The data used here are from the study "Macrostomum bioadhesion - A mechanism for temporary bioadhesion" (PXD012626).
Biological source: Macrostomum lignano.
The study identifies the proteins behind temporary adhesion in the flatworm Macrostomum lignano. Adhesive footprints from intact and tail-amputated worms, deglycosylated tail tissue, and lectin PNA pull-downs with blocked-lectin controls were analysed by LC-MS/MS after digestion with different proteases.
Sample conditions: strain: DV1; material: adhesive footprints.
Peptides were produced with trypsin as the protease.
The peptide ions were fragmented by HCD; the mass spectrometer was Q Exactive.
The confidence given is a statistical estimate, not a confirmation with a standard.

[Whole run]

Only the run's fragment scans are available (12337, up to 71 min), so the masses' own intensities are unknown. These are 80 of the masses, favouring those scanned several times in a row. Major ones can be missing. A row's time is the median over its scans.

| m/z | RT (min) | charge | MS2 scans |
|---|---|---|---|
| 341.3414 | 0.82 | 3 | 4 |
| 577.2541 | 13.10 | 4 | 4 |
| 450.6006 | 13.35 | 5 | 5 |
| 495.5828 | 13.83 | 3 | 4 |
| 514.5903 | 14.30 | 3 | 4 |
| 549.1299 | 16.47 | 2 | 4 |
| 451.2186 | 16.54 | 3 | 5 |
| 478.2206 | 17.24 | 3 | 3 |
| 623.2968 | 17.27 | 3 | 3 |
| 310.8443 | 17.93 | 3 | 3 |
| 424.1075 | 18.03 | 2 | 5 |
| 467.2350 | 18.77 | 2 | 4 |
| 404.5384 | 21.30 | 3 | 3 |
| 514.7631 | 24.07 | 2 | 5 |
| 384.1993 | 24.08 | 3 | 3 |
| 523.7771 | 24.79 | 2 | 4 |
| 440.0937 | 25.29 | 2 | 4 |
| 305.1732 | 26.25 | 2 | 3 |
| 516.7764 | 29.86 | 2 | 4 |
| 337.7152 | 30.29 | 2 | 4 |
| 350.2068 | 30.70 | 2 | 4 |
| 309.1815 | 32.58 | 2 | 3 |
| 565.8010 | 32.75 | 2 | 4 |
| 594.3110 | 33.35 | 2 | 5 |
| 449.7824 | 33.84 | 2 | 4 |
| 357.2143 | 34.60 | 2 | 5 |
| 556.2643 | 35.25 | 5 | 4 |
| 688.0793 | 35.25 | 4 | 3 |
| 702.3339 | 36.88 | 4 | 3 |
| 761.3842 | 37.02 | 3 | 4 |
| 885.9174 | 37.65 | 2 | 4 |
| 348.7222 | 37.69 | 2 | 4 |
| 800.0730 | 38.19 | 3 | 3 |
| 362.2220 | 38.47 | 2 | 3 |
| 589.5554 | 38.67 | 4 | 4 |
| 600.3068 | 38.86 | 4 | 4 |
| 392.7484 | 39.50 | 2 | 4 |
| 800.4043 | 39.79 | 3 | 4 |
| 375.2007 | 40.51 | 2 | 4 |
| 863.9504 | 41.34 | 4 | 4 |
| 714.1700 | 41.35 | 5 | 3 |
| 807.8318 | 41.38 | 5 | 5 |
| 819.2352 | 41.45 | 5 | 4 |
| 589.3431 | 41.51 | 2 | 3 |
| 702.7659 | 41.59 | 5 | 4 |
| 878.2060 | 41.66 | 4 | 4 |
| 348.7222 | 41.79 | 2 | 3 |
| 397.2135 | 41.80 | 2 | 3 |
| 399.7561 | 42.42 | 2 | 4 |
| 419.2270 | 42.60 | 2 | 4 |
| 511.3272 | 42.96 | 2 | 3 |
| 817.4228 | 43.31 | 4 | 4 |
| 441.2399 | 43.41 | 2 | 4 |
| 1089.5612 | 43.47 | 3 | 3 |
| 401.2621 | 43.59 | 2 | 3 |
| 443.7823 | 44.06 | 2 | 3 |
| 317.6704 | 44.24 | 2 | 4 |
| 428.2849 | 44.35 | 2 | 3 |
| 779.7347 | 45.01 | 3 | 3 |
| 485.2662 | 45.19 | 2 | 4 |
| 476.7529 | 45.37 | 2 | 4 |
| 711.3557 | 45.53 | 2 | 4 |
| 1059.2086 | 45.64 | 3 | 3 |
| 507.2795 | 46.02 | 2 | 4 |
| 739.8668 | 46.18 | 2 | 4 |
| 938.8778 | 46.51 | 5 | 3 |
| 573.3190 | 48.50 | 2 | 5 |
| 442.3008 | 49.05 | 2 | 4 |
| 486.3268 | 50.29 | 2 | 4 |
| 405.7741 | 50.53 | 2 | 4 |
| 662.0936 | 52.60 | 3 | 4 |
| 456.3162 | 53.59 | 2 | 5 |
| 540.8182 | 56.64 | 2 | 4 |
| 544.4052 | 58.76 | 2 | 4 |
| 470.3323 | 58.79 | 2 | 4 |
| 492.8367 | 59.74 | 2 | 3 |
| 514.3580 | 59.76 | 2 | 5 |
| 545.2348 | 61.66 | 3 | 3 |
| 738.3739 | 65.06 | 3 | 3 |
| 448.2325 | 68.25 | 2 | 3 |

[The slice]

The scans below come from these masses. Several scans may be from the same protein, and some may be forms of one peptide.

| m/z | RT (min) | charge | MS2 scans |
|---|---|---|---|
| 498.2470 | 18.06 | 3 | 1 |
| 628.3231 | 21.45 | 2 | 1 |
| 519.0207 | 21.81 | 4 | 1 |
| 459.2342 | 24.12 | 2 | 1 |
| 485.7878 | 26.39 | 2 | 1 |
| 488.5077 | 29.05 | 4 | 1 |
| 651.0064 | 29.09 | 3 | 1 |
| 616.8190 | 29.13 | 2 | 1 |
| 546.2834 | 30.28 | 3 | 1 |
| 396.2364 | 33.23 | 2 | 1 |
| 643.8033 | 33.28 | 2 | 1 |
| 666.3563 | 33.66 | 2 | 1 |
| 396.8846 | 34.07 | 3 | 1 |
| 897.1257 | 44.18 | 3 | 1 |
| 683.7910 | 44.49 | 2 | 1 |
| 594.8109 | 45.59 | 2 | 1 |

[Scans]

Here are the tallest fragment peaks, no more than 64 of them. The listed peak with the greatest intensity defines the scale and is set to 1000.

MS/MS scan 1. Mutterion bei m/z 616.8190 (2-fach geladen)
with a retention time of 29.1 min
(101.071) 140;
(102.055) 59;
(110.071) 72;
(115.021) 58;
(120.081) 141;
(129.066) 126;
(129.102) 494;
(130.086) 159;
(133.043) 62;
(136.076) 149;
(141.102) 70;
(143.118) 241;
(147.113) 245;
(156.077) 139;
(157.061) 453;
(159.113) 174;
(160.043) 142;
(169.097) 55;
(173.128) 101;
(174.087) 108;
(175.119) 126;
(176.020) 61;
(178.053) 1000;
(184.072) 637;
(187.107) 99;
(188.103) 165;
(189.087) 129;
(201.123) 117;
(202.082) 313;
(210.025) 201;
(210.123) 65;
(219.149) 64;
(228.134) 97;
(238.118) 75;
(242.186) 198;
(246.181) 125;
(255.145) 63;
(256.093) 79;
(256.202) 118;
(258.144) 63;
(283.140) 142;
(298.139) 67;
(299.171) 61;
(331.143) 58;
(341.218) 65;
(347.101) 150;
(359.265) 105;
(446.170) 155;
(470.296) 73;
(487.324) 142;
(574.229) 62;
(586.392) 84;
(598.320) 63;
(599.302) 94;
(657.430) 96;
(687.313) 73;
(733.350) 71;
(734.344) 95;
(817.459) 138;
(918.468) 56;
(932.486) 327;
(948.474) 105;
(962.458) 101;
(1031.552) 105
Assignment: [+57.0215]-GSVDC[+57.0215]AVQIVK (likely, 70%)
Protein: ADP/ATP translocase (BOX15_Mlig015634g1, A0A267FYQ0), if the peptide is right
What each peak is: Imm-Q = 101.071, y1-H2O = 129.102, y1-NH3 = 130.086, Imm-C(cam) = 133.043, y1 = 147.113, a2 = 174.087, b2-H2O = 184.072, b2 = 202.082, y2 = 246.181, b3-H2O = 283.140, internal-AVQ = 299.171, internal-C[+57.0215]AV = 331.143, internal-VQI = 341.218, internal-DC[+57.0215]A = 347.101, y3 = 359.265, internal-VDC[+57.0215]A = 446.170, y4-NH3 = 470.296, y4 = 487.324, y5 = 586.392, y6 = 657.430, y7 = 817.459, y8 = 932.486, y9 = 1031.552

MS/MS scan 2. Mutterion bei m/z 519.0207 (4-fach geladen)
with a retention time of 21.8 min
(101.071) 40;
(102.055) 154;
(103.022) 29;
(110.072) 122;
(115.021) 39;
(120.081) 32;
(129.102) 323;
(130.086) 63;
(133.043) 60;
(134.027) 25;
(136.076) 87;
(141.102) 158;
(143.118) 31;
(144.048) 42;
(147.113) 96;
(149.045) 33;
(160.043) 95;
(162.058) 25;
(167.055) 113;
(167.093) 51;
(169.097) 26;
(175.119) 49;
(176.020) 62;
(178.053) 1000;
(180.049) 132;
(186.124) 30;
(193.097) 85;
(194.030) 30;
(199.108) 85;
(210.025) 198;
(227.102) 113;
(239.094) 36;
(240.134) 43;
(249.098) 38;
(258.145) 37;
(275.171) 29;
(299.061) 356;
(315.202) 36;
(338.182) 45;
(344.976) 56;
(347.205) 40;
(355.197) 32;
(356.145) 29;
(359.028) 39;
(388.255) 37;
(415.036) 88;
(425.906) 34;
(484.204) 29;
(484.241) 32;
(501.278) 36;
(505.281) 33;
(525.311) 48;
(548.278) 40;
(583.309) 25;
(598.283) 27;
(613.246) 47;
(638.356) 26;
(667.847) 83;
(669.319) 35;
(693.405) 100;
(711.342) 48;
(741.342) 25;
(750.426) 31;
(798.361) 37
Assignment: unknown

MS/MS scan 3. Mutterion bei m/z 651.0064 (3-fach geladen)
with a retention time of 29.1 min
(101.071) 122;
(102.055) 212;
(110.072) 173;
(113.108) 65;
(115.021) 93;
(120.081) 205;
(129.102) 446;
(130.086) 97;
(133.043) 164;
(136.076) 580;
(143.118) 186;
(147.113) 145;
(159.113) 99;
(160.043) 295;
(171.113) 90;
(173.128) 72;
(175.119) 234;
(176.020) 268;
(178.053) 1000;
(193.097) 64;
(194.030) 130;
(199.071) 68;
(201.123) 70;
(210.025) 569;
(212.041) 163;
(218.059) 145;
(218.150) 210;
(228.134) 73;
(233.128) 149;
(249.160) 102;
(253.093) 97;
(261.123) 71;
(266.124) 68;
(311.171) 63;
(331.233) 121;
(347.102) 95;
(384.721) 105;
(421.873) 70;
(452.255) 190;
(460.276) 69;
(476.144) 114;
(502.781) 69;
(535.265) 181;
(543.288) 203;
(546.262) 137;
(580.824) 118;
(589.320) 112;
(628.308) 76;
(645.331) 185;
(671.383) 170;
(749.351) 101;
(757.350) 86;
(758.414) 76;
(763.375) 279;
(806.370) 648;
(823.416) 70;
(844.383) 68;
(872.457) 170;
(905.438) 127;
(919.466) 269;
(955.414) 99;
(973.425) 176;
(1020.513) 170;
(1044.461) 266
Assignment: TGRLDKPYTGVIDC[+57.0215]TVR (confident, 99%)
Protein: ADP/ATP translocase (BOX15_Mlig015634g1, A0A267FYQ0)
What each peak is: Imm-C(cam) = 133.043, Imm-Y = 136.076, y1 = 175.119, b7²⁺ = 384.721, y4 = 535.265, b5 = 543.288, precursor-NH3³⁺ = 645.331, b6 = 671.383, y6 = 763.375, y8 = 919.466, y9 = 1020.513

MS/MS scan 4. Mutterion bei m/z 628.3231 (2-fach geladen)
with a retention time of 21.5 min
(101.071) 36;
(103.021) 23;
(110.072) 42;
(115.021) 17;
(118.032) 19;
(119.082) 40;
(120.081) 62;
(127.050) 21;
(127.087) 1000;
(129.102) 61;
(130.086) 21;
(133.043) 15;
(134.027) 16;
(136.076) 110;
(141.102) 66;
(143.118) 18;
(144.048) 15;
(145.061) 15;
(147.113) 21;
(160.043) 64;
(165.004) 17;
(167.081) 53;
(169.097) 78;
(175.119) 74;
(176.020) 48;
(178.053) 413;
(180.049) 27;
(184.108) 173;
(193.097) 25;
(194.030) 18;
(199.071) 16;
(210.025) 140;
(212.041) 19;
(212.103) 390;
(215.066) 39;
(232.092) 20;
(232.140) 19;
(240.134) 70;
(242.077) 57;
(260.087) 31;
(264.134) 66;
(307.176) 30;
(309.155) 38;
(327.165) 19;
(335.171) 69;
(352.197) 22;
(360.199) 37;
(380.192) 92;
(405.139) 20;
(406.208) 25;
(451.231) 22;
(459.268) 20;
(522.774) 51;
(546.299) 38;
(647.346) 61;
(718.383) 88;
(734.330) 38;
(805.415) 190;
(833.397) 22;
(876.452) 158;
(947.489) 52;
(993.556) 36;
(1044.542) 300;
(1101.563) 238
Assignment: [+57.0215]-PGPAASATSVGAGR (probable, 85%)
Protein: Protein transport protein Sec61 subunit beta (BOX15_Mlig027617g1, A0A267ETK4)
What each peak is: a1 = 127.087, internal-PA-CO = 141.102, internal-PA = 169.097, y1 = 175.119, a2 = 184.108, b2 = 212.103, y2 = 232.140, internal-PAA = 240.134, b3 = 309.155, internal-PAAS = 327.165, a4 = 352.197, y4 = 360.199, b4 = 380.192, b5 = 451.231, y5 = 459.268, y12²⁺ = 522.774, y6 = 546.299, y7 = 647.346, y8 = 718.383, y9 = 805.415, y10 = 876.452, y11 = 947.489, y12 = 1044.542, y13 = 1101.563

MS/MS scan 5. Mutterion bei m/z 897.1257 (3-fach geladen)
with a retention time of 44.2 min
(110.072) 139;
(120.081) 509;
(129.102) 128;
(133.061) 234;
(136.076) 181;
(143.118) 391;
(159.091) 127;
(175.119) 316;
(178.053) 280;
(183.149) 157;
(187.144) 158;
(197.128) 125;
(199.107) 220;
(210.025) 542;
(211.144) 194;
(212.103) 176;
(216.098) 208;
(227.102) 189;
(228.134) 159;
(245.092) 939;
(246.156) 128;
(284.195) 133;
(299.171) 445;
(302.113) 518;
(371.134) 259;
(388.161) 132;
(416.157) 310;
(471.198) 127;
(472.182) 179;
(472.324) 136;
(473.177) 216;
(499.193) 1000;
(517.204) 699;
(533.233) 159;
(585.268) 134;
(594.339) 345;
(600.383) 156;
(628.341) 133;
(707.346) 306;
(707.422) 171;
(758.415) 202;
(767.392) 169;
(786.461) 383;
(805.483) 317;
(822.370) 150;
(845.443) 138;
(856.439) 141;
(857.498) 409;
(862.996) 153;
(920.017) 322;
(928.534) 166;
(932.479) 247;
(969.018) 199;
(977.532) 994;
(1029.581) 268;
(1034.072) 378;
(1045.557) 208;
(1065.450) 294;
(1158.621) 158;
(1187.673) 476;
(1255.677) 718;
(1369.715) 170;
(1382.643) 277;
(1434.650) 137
Assignment: GEGVHGAVN[+0.9840]GEGLAANPETAAWQLLAR (probable, 90%)
Protein: D-3-phosphoglycerate dehydrogenase (BOX15_Mlig017968g3, A0A267G0J3)
What each peak is: Imm-H = 110.072, Imm-W = 159.091, y1 = 175.119, a3 = 216.098, internal-GAV = 228.134, y2 = 246.156, y4 = 472.324, b12²⁺ = 533.233, y5 = 600.383, y11²⁺ = 628.341, b8 = 707.346, y6 = 786.461, b9 = 822.370, y7 = 857.498, y8 = 928.534, y9 = 1029.581, b12 = 1065.450, y10 = 1158.621, y11 = 1255.677, y12 = 1369.715, b16 = 1434.650

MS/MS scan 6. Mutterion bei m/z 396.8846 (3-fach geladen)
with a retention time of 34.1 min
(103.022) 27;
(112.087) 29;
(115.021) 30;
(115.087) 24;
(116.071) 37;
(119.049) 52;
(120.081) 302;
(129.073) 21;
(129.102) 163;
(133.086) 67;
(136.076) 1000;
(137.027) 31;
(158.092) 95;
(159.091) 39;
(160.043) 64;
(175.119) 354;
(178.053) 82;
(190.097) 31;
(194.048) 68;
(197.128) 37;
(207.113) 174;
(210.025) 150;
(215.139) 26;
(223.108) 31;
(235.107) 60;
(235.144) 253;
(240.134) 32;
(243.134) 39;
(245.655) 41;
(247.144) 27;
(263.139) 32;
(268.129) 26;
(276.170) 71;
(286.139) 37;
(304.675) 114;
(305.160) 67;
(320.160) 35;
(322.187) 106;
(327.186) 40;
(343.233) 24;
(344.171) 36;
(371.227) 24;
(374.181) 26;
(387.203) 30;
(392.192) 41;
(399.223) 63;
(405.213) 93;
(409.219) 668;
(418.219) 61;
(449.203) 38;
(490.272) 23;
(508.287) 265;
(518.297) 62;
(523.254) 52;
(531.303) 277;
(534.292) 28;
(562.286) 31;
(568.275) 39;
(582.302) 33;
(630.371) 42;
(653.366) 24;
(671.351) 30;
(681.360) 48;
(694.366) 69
Assignment: FKEIYVSFR (confident, 99%)
Protein: ADP/ATP translocase (BOX15_Mlig015634g1, A0A267FYQ0)
What each peak is: Imm-R-NH3 = 112.087, Imm-F = 120.081, Imm-Y = 136.076, y1-NH3 = 158.092, y1 = 175.119, internal-SF-CO = 207.113, internal-EI-CO = 215.139, internal-SF = 235.107, internal-YV-CO = 235.144, internal-EI = 243.134, internal-YV = 263.139, b2 = 276.170, y2-NH3 = 305.160, y2 = 322.187, internal-KEI = 371.227, b3-H2O = 387.203, y3-NH3 = 392.192, b3 = 405.213, y3 = 409.219, y4-H2O = 490.272, y4 = 508.287, b4 = 518.297, internal-KEIY = 534.292, a5 = 653.366, y5 = 671.351, b5 = 681.360

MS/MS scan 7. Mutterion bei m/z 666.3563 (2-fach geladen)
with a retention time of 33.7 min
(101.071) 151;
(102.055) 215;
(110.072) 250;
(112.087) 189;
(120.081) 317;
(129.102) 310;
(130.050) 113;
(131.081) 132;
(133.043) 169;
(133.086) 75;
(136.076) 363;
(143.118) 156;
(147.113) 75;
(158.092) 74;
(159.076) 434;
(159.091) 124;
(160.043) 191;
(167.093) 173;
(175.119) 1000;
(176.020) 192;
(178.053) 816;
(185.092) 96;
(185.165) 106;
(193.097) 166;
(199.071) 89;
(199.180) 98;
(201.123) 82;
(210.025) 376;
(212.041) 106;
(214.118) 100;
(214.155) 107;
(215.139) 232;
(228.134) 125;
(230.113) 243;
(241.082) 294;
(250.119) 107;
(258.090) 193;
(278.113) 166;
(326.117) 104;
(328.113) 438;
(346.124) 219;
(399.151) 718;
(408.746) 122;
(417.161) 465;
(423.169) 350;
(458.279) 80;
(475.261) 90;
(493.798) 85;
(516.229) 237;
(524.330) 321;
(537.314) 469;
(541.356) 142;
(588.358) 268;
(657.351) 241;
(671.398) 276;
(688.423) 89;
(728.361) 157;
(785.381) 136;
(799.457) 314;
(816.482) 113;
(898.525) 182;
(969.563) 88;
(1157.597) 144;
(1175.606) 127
Assignment: [+42.0106]-SESAVQFPLRR (confident, 99%)
Protein: D-3-phosphoglycerate dehydrogenase (BOX15_Mlig017968g3, A0A267G0J3)
What each peak is: Imm-Q = 101.071, a1 = 102.055, Imm-R-NH3 = 112.087, Imm-F = 120.081, b1 = 130.050, internal-SA-CO = 131.081, y1-NH3 = 158.092, internal-SA = 159.076, y1 = 175.119, internal-VQ = 228.134, b2-H2O = 241.082, b3-H2O = 328.113, b3 = 346.124, b4-H2O = 399.151, y6²⁺ = 408.746, b4 = 417.161, y7²⁺ = 458.279, y8²⁺ = 493.798, b5 = 516.229, y4-NH3 = 524.330, y9²⁺ = 537.314, y4 = 541.356, precursor-H2O²⁺ = 657.351, y5-NH3 = 671.398, y5 = 688.423, y6-NH3 = 799.457, y6 = 816.482, y7-NH3 = 898.525, y8-NH3 = 969.563, b10 = 1157.597

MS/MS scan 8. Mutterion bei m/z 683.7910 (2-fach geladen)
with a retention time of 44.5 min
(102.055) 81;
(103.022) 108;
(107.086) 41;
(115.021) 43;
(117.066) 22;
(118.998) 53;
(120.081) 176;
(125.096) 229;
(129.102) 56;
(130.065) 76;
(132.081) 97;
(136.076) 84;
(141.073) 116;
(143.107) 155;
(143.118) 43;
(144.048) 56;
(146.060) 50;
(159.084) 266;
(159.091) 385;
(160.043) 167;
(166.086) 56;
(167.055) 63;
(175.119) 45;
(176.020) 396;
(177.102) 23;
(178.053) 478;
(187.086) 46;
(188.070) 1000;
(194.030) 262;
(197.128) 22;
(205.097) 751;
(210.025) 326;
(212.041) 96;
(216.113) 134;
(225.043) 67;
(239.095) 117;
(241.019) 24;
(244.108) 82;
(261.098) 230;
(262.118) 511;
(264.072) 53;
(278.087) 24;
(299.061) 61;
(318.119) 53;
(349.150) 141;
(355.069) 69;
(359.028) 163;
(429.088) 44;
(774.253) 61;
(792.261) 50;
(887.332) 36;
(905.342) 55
Assignment: no reliable match

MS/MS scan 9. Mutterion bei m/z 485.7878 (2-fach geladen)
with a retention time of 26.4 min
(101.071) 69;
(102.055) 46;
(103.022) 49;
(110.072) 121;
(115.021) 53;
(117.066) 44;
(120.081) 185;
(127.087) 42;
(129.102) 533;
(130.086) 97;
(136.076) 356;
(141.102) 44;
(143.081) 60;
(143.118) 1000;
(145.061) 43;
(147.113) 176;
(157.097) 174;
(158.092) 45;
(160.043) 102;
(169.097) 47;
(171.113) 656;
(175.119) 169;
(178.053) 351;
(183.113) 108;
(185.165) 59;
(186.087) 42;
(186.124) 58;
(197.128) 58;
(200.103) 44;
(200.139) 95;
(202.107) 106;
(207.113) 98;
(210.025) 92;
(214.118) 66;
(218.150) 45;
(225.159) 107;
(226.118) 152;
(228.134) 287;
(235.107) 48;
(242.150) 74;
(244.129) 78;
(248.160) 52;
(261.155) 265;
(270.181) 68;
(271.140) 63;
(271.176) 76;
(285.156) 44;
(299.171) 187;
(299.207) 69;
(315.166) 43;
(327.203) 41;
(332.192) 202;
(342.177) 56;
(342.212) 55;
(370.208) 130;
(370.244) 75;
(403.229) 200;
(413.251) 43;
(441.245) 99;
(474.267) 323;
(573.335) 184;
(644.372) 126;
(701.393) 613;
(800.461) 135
Assignment: GLVGAVAAANK (confident, 99%)
Protein: D-3-phosphoglycerate dehydrogenase (BOX15_Mlig017968g3, A0A267G0J3)
What each peak is: y1-H2O = 129.102, y1-NH3 = 130.086, internal-AA = 143.081, a2 = 143.118, y1 = 147.113, internal-VG = 157.097, internal-AN-CO = 158.092, b2 = 171.113, internal-AN = 186.087, internal-AAA = 214.118, internal-VGA = 228.134, internal-AVA = 242.150, y2-NH3 = 244.129, y2 = 261.155, b3 = 270.181, internal-GAVA = 299.171, a4 = 299.207, y3-NH3 = 315.166, b4 = 327.203, y3 = 332.192, y4 = 403.229, y5 = 474.267, y6 = 573.335, y7 = 644.372, y8 = 701.393, y9 = 800.461

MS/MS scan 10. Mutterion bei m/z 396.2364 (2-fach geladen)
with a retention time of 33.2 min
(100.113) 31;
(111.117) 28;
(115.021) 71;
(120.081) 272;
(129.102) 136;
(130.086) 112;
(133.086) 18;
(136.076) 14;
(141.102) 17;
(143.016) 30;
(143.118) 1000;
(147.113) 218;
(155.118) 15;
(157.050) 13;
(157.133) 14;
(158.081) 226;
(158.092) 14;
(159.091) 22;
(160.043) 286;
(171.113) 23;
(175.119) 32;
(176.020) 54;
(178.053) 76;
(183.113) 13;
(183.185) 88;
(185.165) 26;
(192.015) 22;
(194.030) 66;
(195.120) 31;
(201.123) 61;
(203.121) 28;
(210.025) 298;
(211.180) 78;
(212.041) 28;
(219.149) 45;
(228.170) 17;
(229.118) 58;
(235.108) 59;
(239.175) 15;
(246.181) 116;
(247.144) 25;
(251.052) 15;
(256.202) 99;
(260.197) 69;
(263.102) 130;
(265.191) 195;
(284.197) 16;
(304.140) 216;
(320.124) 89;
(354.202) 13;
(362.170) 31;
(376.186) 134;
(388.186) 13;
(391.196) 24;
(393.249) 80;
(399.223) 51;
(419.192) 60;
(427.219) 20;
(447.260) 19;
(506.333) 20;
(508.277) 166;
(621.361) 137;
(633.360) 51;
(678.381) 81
Assignment: LGDFVIK (probable, 95%)
Protein: Kringle domain-containing protein (BOX15_Mlig034341g3, A0A267GBU5)
What each peak is: Imm-F = 120.081, y1-H2O = 129.102, y1-NH3 = 130.086, a2 = 143.118, y1 = 147.113, b2 = 171.113, y2 = 260.197, internal-GDF = 320.124, internal-DFV = 362.170, internal-GDFV = 419.192, y4 = 506.333, y5 = 621.361, y6 = 678.381

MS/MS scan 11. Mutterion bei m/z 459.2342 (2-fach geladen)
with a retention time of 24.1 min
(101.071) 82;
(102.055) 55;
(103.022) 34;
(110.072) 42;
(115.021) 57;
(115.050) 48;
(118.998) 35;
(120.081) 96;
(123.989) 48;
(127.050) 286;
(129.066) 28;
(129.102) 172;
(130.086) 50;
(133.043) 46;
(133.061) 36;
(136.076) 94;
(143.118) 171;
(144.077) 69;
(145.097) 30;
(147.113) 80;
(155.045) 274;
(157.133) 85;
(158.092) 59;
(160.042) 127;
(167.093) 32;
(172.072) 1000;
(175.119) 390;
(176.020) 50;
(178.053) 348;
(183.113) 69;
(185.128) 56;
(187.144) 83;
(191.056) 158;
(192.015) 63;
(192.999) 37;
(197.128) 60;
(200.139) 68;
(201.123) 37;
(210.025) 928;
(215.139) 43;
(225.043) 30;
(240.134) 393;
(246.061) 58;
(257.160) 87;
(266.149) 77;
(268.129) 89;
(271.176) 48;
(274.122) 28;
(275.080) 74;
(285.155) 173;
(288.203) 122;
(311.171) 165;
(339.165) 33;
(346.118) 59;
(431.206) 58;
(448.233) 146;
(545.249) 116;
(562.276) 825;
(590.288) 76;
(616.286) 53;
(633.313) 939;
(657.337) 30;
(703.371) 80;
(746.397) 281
Assignment: GNLANC[+57.0215]IR (confident, 99%)
Protein: ADP/ATP translocase (BOX15_Mlig015634g1, A0A267FYQ0)
What each peak is: Imm-C(cam) = 133.043, a2 = 144.077, b2-NH3 = 155.045, internal-LA-CO = 157.133, y1-NH3 = 158.092, b2 = 172.072, y1 = 175.119, internal-LA = 185.128, a3 = 257.160, b3-NH3 = 268.129, y2-NH3 = 271.176, internal-C[+57.0215]I = 274.122, internal-NC[+57.0215] = 275.080, b3 = 285.155, y2 = 288.203, b4-NH3 = 339.165, internal-ANC[+57.0215] = 346.118, y3-NH3 = 431.206, y3 = 448.233, y4-NH3 = 545.249, y4 = 562.276, y5-NH3 = 616.286, y5 = 633.313, y6 = 746.397

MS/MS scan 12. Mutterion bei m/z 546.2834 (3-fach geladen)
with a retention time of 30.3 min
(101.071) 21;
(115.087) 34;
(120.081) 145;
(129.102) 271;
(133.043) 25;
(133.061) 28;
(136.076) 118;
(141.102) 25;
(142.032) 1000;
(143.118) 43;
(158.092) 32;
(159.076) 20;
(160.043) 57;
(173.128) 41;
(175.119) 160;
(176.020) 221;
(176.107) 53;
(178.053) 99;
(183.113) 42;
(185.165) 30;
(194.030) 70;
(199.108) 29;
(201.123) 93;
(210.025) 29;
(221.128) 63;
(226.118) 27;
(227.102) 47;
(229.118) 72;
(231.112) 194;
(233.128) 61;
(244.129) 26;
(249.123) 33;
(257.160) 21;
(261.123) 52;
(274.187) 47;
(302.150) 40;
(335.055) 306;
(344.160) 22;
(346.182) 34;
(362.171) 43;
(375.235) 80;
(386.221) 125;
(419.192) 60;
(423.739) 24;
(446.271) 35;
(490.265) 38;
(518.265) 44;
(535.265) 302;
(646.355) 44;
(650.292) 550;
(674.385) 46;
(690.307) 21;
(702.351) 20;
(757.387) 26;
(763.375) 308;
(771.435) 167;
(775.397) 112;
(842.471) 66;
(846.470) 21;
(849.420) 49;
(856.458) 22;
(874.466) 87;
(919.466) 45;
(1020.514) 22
Relative to scan 3, the neutral mass is about 314.17 Da lighter. Shared peaks include scan 3's y1, y4, y6, y8 and y9. Moved by the same mass: that scan's b5 to 229.118 (b2 here).
Assignment: LDKPYTGVIDC[+57.0215]TVR (confident, 99%)
Protein: ADP/ATP translocase (BOX15_Mlig015634g1, A0A267FYQ0)
What each peak is: Imm-C(cam) = 133.043, Imm-Y = 136.076, y1-NH3 = 158.092, y1 = 175.119, a2 = 201.123, b2 = 229.118, y2-NH3 = 257.160, y2 = 274.187, internal-PYT-H2O = 344.160, internal-PYT = 362.171, y3 = 375.235, internal-PYTG = 419.192, internal-KPYT = 490.265, y4 = 535.265, y5 = 650.292, b7-H2O = 757.387, y6 = 763.375, b7 = 775.397, a8 = 846.470, b8-H2O = 856.458, b8 = 874.466, y8 = 919.466, y9 = 1020.514
Another precursor seems to contribute: FTAPEVTAVR, charge 2, m/z 545.80; its peaks: b2 = 249.123, y4 = 446.271, y6 = 674.385, y7 = 771.435, y8 = 842.471

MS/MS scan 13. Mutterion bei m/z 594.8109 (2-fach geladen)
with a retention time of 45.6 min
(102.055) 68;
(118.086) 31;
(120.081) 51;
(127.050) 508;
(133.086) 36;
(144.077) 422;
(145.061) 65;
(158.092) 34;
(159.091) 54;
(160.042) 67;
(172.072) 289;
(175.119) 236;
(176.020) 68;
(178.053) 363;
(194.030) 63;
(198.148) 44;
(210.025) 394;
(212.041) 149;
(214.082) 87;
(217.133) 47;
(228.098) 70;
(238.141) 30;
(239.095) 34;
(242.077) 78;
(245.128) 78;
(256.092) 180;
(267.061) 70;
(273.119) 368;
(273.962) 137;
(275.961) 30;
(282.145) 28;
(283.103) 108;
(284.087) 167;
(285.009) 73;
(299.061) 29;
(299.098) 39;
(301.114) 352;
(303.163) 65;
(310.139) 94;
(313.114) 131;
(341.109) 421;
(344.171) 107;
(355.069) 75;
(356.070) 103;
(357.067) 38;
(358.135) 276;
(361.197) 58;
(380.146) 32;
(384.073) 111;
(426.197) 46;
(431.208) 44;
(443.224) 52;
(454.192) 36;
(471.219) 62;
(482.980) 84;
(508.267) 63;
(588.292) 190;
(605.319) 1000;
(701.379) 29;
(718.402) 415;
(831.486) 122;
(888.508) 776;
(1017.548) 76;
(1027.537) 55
Assignment: [+57.0215]-NEGLLPFWR (likely, 70%)
Protein: ADP/ATP translocase (BOX15_Mlig015634g1, A0A267FYQ0), if the peptide is right
What each peak is: Imm-E = 102.055, Imm-F = 120.081, a1 = 144.077, y1-NH3 = 158.092, Imm-W = 159.091, b1 = 172.072, y1 = 175.119, internal-PF-CO = 217.133, internal-PF = 245.128, a2 = 273.119, b2-H2O = 283.103, b2-NH3 = 284.087, b2 = 301.114, y4²⁺ = 303.163, b3-NH3 = 341.109, y2-NH3 = 344.171, b3 = 358.135, y2 = 361.197, internal-PFW = 431.208, a4 = 443.224, b4-NH3 = 454.192, b4 = 471.219, y3 = 508.267, y4-NH3 = 588.292, y4 = 605.319, y5-NH3 = 701.379, y5 = 718.402, y6 = 831.486, y7 = 888.508, y8 = 1017.548

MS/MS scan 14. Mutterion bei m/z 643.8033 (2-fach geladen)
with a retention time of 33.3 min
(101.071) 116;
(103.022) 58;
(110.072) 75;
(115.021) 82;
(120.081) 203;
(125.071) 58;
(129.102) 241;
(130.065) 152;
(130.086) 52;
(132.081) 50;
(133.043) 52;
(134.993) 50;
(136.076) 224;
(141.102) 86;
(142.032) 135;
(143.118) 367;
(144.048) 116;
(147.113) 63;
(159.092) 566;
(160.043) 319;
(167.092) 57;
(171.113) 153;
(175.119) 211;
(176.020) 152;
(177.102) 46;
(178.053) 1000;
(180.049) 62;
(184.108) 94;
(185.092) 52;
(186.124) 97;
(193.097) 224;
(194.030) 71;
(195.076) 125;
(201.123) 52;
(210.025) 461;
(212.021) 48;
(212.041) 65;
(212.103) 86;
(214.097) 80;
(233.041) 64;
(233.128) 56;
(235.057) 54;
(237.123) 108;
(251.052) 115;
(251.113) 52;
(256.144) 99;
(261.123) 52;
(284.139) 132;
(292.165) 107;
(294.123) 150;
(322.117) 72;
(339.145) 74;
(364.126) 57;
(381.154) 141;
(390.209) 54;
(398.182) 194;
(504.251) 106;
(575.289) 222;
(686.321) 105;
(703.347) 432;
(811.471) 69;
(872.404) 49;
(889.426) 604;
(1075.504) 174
Assignment: NPWWQANTNR (confident, 99%)
Protein: Fucolectin tachylectin-4 pentraxin-1 domain-containing protein (BOX15_Mlig000828g6, A0A267FPF7)
What each peak is: Imm-Q = 101.071, Imm-W = 159.092, y1 = 175.119, a2 = 184.108, b2-NH3 = 195.076, b2 = 212.103, b3-NH3 = 381.154, y3 = 390.209, b3 = 398.182, y4 = 504.251, y5 = 575.289, y6-NH3 = 686.321, y6 = 703.347, y7-NH3 = 872.404, y7 = 889.426, y8 = 1075.504

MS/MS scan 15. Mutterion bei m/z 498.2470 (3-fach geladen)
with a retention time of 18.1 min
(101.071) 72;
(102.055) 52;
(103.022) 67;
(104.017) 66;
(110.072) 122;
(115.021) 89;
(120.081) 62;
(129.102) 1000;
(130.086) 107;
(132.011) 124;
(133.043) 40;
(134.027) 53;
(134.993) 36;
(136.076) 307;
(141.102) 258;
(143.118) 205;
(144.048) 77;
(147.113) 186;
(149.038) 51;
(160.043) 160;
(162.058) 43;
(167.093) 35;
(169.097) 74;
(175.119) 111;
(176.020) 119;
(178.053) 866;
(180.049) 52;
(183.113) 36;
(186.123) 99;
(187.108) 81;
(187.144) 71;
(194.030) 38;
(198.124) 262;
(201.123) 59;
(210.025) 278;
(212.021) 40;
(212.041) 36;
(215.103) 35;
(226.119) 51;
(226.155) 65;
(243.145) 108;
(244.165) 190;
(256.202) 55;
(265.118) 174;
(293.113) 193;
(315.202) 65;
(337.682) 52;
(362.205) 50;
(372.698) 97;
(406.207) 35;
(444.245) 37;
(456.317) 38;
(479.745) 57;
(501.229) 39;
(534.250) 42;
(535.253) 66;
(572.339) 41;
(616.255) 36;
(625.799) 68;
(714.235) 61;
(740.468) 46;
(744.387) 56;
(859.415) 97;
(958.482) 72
Assignment: [+57.0215]-GKYEVDGDKEAPK (likely, 65%); alternatively GK[+57.0215]YEVDGDKEAPK (unlikely, 5%)
Positional isomers that this scan does not fully resolve.
Protein: Ion_trans_2 domain-containing protein (A0A1I8HUX9), if the peptide is right
What each peak is under the best match: Imm-E = 102.055, y1-H2O = 129.102, y1-NH3 = 130.086, Imm-Y = 136.076, y1 = 147.113, b2-NH3 = 226.119, y2-H2O = 226.155, b2 = 243.145, y2 = 244.165, y3 = 315.202, y7²⁺ = 372.698, b3 = 406.207, y4 = 444.245, y9²⁺ = 479.745, b4 = 535.253, y5 = 572.339, y11²⁺ = 625.799, y7 = 744.387, y8 = 859.415, y9 = 958.482

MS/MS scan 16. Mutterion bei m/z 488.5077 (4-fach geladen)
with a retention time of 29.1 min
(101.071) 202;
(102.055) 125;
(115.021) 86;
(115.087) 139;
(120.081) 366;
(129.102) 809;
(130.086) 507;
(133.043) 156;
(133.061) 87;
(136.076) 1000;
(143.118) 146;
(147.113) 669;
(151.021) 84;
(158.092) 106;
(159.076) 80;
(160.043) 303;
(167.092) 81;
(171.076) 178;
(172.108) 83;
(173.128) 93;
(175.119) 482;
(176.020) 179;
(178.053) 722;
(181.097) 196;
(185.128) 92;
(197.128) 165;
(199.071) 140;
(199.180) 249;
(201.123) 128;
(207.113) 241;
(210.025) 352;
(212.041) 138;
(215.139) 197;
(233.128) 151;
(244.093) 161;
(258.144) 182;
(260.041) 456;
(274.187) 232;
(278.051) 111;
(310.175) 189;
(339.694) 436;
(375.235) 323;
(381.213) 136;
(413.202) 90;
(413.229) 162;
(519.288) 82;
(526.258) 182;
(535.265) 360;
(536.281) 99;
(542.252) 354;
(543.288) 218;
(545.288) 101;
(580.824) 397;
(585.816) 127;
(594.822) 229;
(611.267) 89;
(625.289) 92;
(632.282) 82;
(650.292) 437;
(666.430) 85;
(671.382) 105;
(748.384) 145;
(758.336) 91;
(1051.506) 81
The same neutral mass as scan 3, at another charge and at about the same time. Recurring here: scan 3's b5, b6, y1 and y4.
Assignment: TGRLDKPYTGVIDC[+57.0215]TVR (confident, 99%)
Protein: ADP/ATP translocase (BOX15_Mlig015634g1, A0A267FYQ0)
What each peak is: Imm-C(cam) = 133.043, Imm-Y = 136.076, b3²⁺ = 158.092, b2 = 159.076, y1 = 175.119, internal-TGV = 258.144, y2 = 274.187, y3 = 375.235, b14³⁺ = 526.258, y4 = 535.265, b10-H2O²⁺ = 536.281, b5 = 543.288, b10²⁺ = 545.288, b11-H2O²⁺ = 585.816, b11²⁺ = 594.822, y5-H2O = 632.282, y5 = 650.292, b6 = 671.382

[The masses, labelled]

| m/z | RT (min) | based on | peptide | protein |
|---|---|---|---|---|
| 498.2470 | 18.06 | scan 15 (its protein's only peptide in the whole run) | [+57.0215]-GKYEVDGDKEAPK (uncertain) | Ion_trans_2 domain-containing protein (A0A1I8HUX9), if the peptide is right (rests on one peptide) |
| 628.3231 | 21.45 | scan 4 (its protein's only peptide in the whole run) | [+57.0215]-PGPAASATSVGAGR | Protein transport protein Sec61 subunit beta (A0A267ETK4) (rests on one peptide) |
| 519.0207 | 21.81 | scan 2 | unknown | - |
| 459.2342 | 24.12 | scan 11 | GNLANC[+57.0215]IR | ADP/ATP translocase (A0A267FYQ0) |
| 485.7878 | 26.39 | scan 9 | GLVGAVAAANK | D-3-phosphoglycerate dehydrogenase (A0A267G0J3) |
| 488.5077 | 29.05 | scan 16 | TGRLDKPYTGVIDC[+57.0215]TVR | ADP/ATP translocase (A0A267FYQ0) |
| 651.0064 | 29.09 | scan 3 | TGRLDKPYTGVIDC[+57.0215]TVR | ADP/ATP translocase (A0A267FYQ0) |
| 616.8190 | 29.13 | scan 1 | [+57.0215]-GSVDC[+57.0215]AVQIVK (uncertain) | ADP/ATP translocase (A0A267FYQ0), if the peptide is right |
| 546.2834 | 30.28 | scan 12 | LDKPYTGVIDC[+57.0215]TVR | ADP/ATP translocase (A0A267FYQ0) |
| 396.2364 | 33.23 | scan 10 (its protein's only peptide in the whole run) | LGDFVIK | Kringle domain-containing protein (A0A267GBU5) (rests on one peptide) |
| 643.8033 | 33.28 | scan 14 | NPWWQANTNR | Fucolectin tachylectin-4 pentraxin-1 domain-containing protein (A0A267FPF7) |
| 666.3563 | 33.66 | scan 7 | [+42.0106]-SESAVQFPLRR | D-3-phosphoglycerate dehydrogenase (A0A267G0J3) |
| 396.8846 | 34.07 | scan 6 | FKEIYVSFR | ADP/ATP translocase (A0A267FYQ0) |
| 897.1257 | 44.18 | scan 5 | GEGVHGAVN[+0.9840]GEGLAANPETAAWQLLAR | D-3-phosphoglycerate dehydrogenase (A0A267G0J3) |
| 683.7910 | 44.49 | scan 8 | unknown | - |
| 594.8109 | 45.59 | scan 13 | [+57.0215]-NEGLLPFWR (uncertain) | ADP/ATP translocase (A0A267FYQ0), if the peptide is right |

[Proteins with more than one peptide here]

- Scans 3, 6, 11, 12 and 16: 4 peptides of ADP/ATP translocase (BOX15_Mlig015634g1, A0A267FYQ0). These scans cover residues 50-66, 79-86 and 297-305 of its 312 residues. Scans 1 and 13 may belong here too.
- Scans 5, 7 and 9: 3 peptides of D-3-phosphoglycerate dehydrogenase (BOX15_Mlig017968g3, A0A267G0J3). These scans cover residues 89-99, 402-428 and 484-494 of its 607 residues.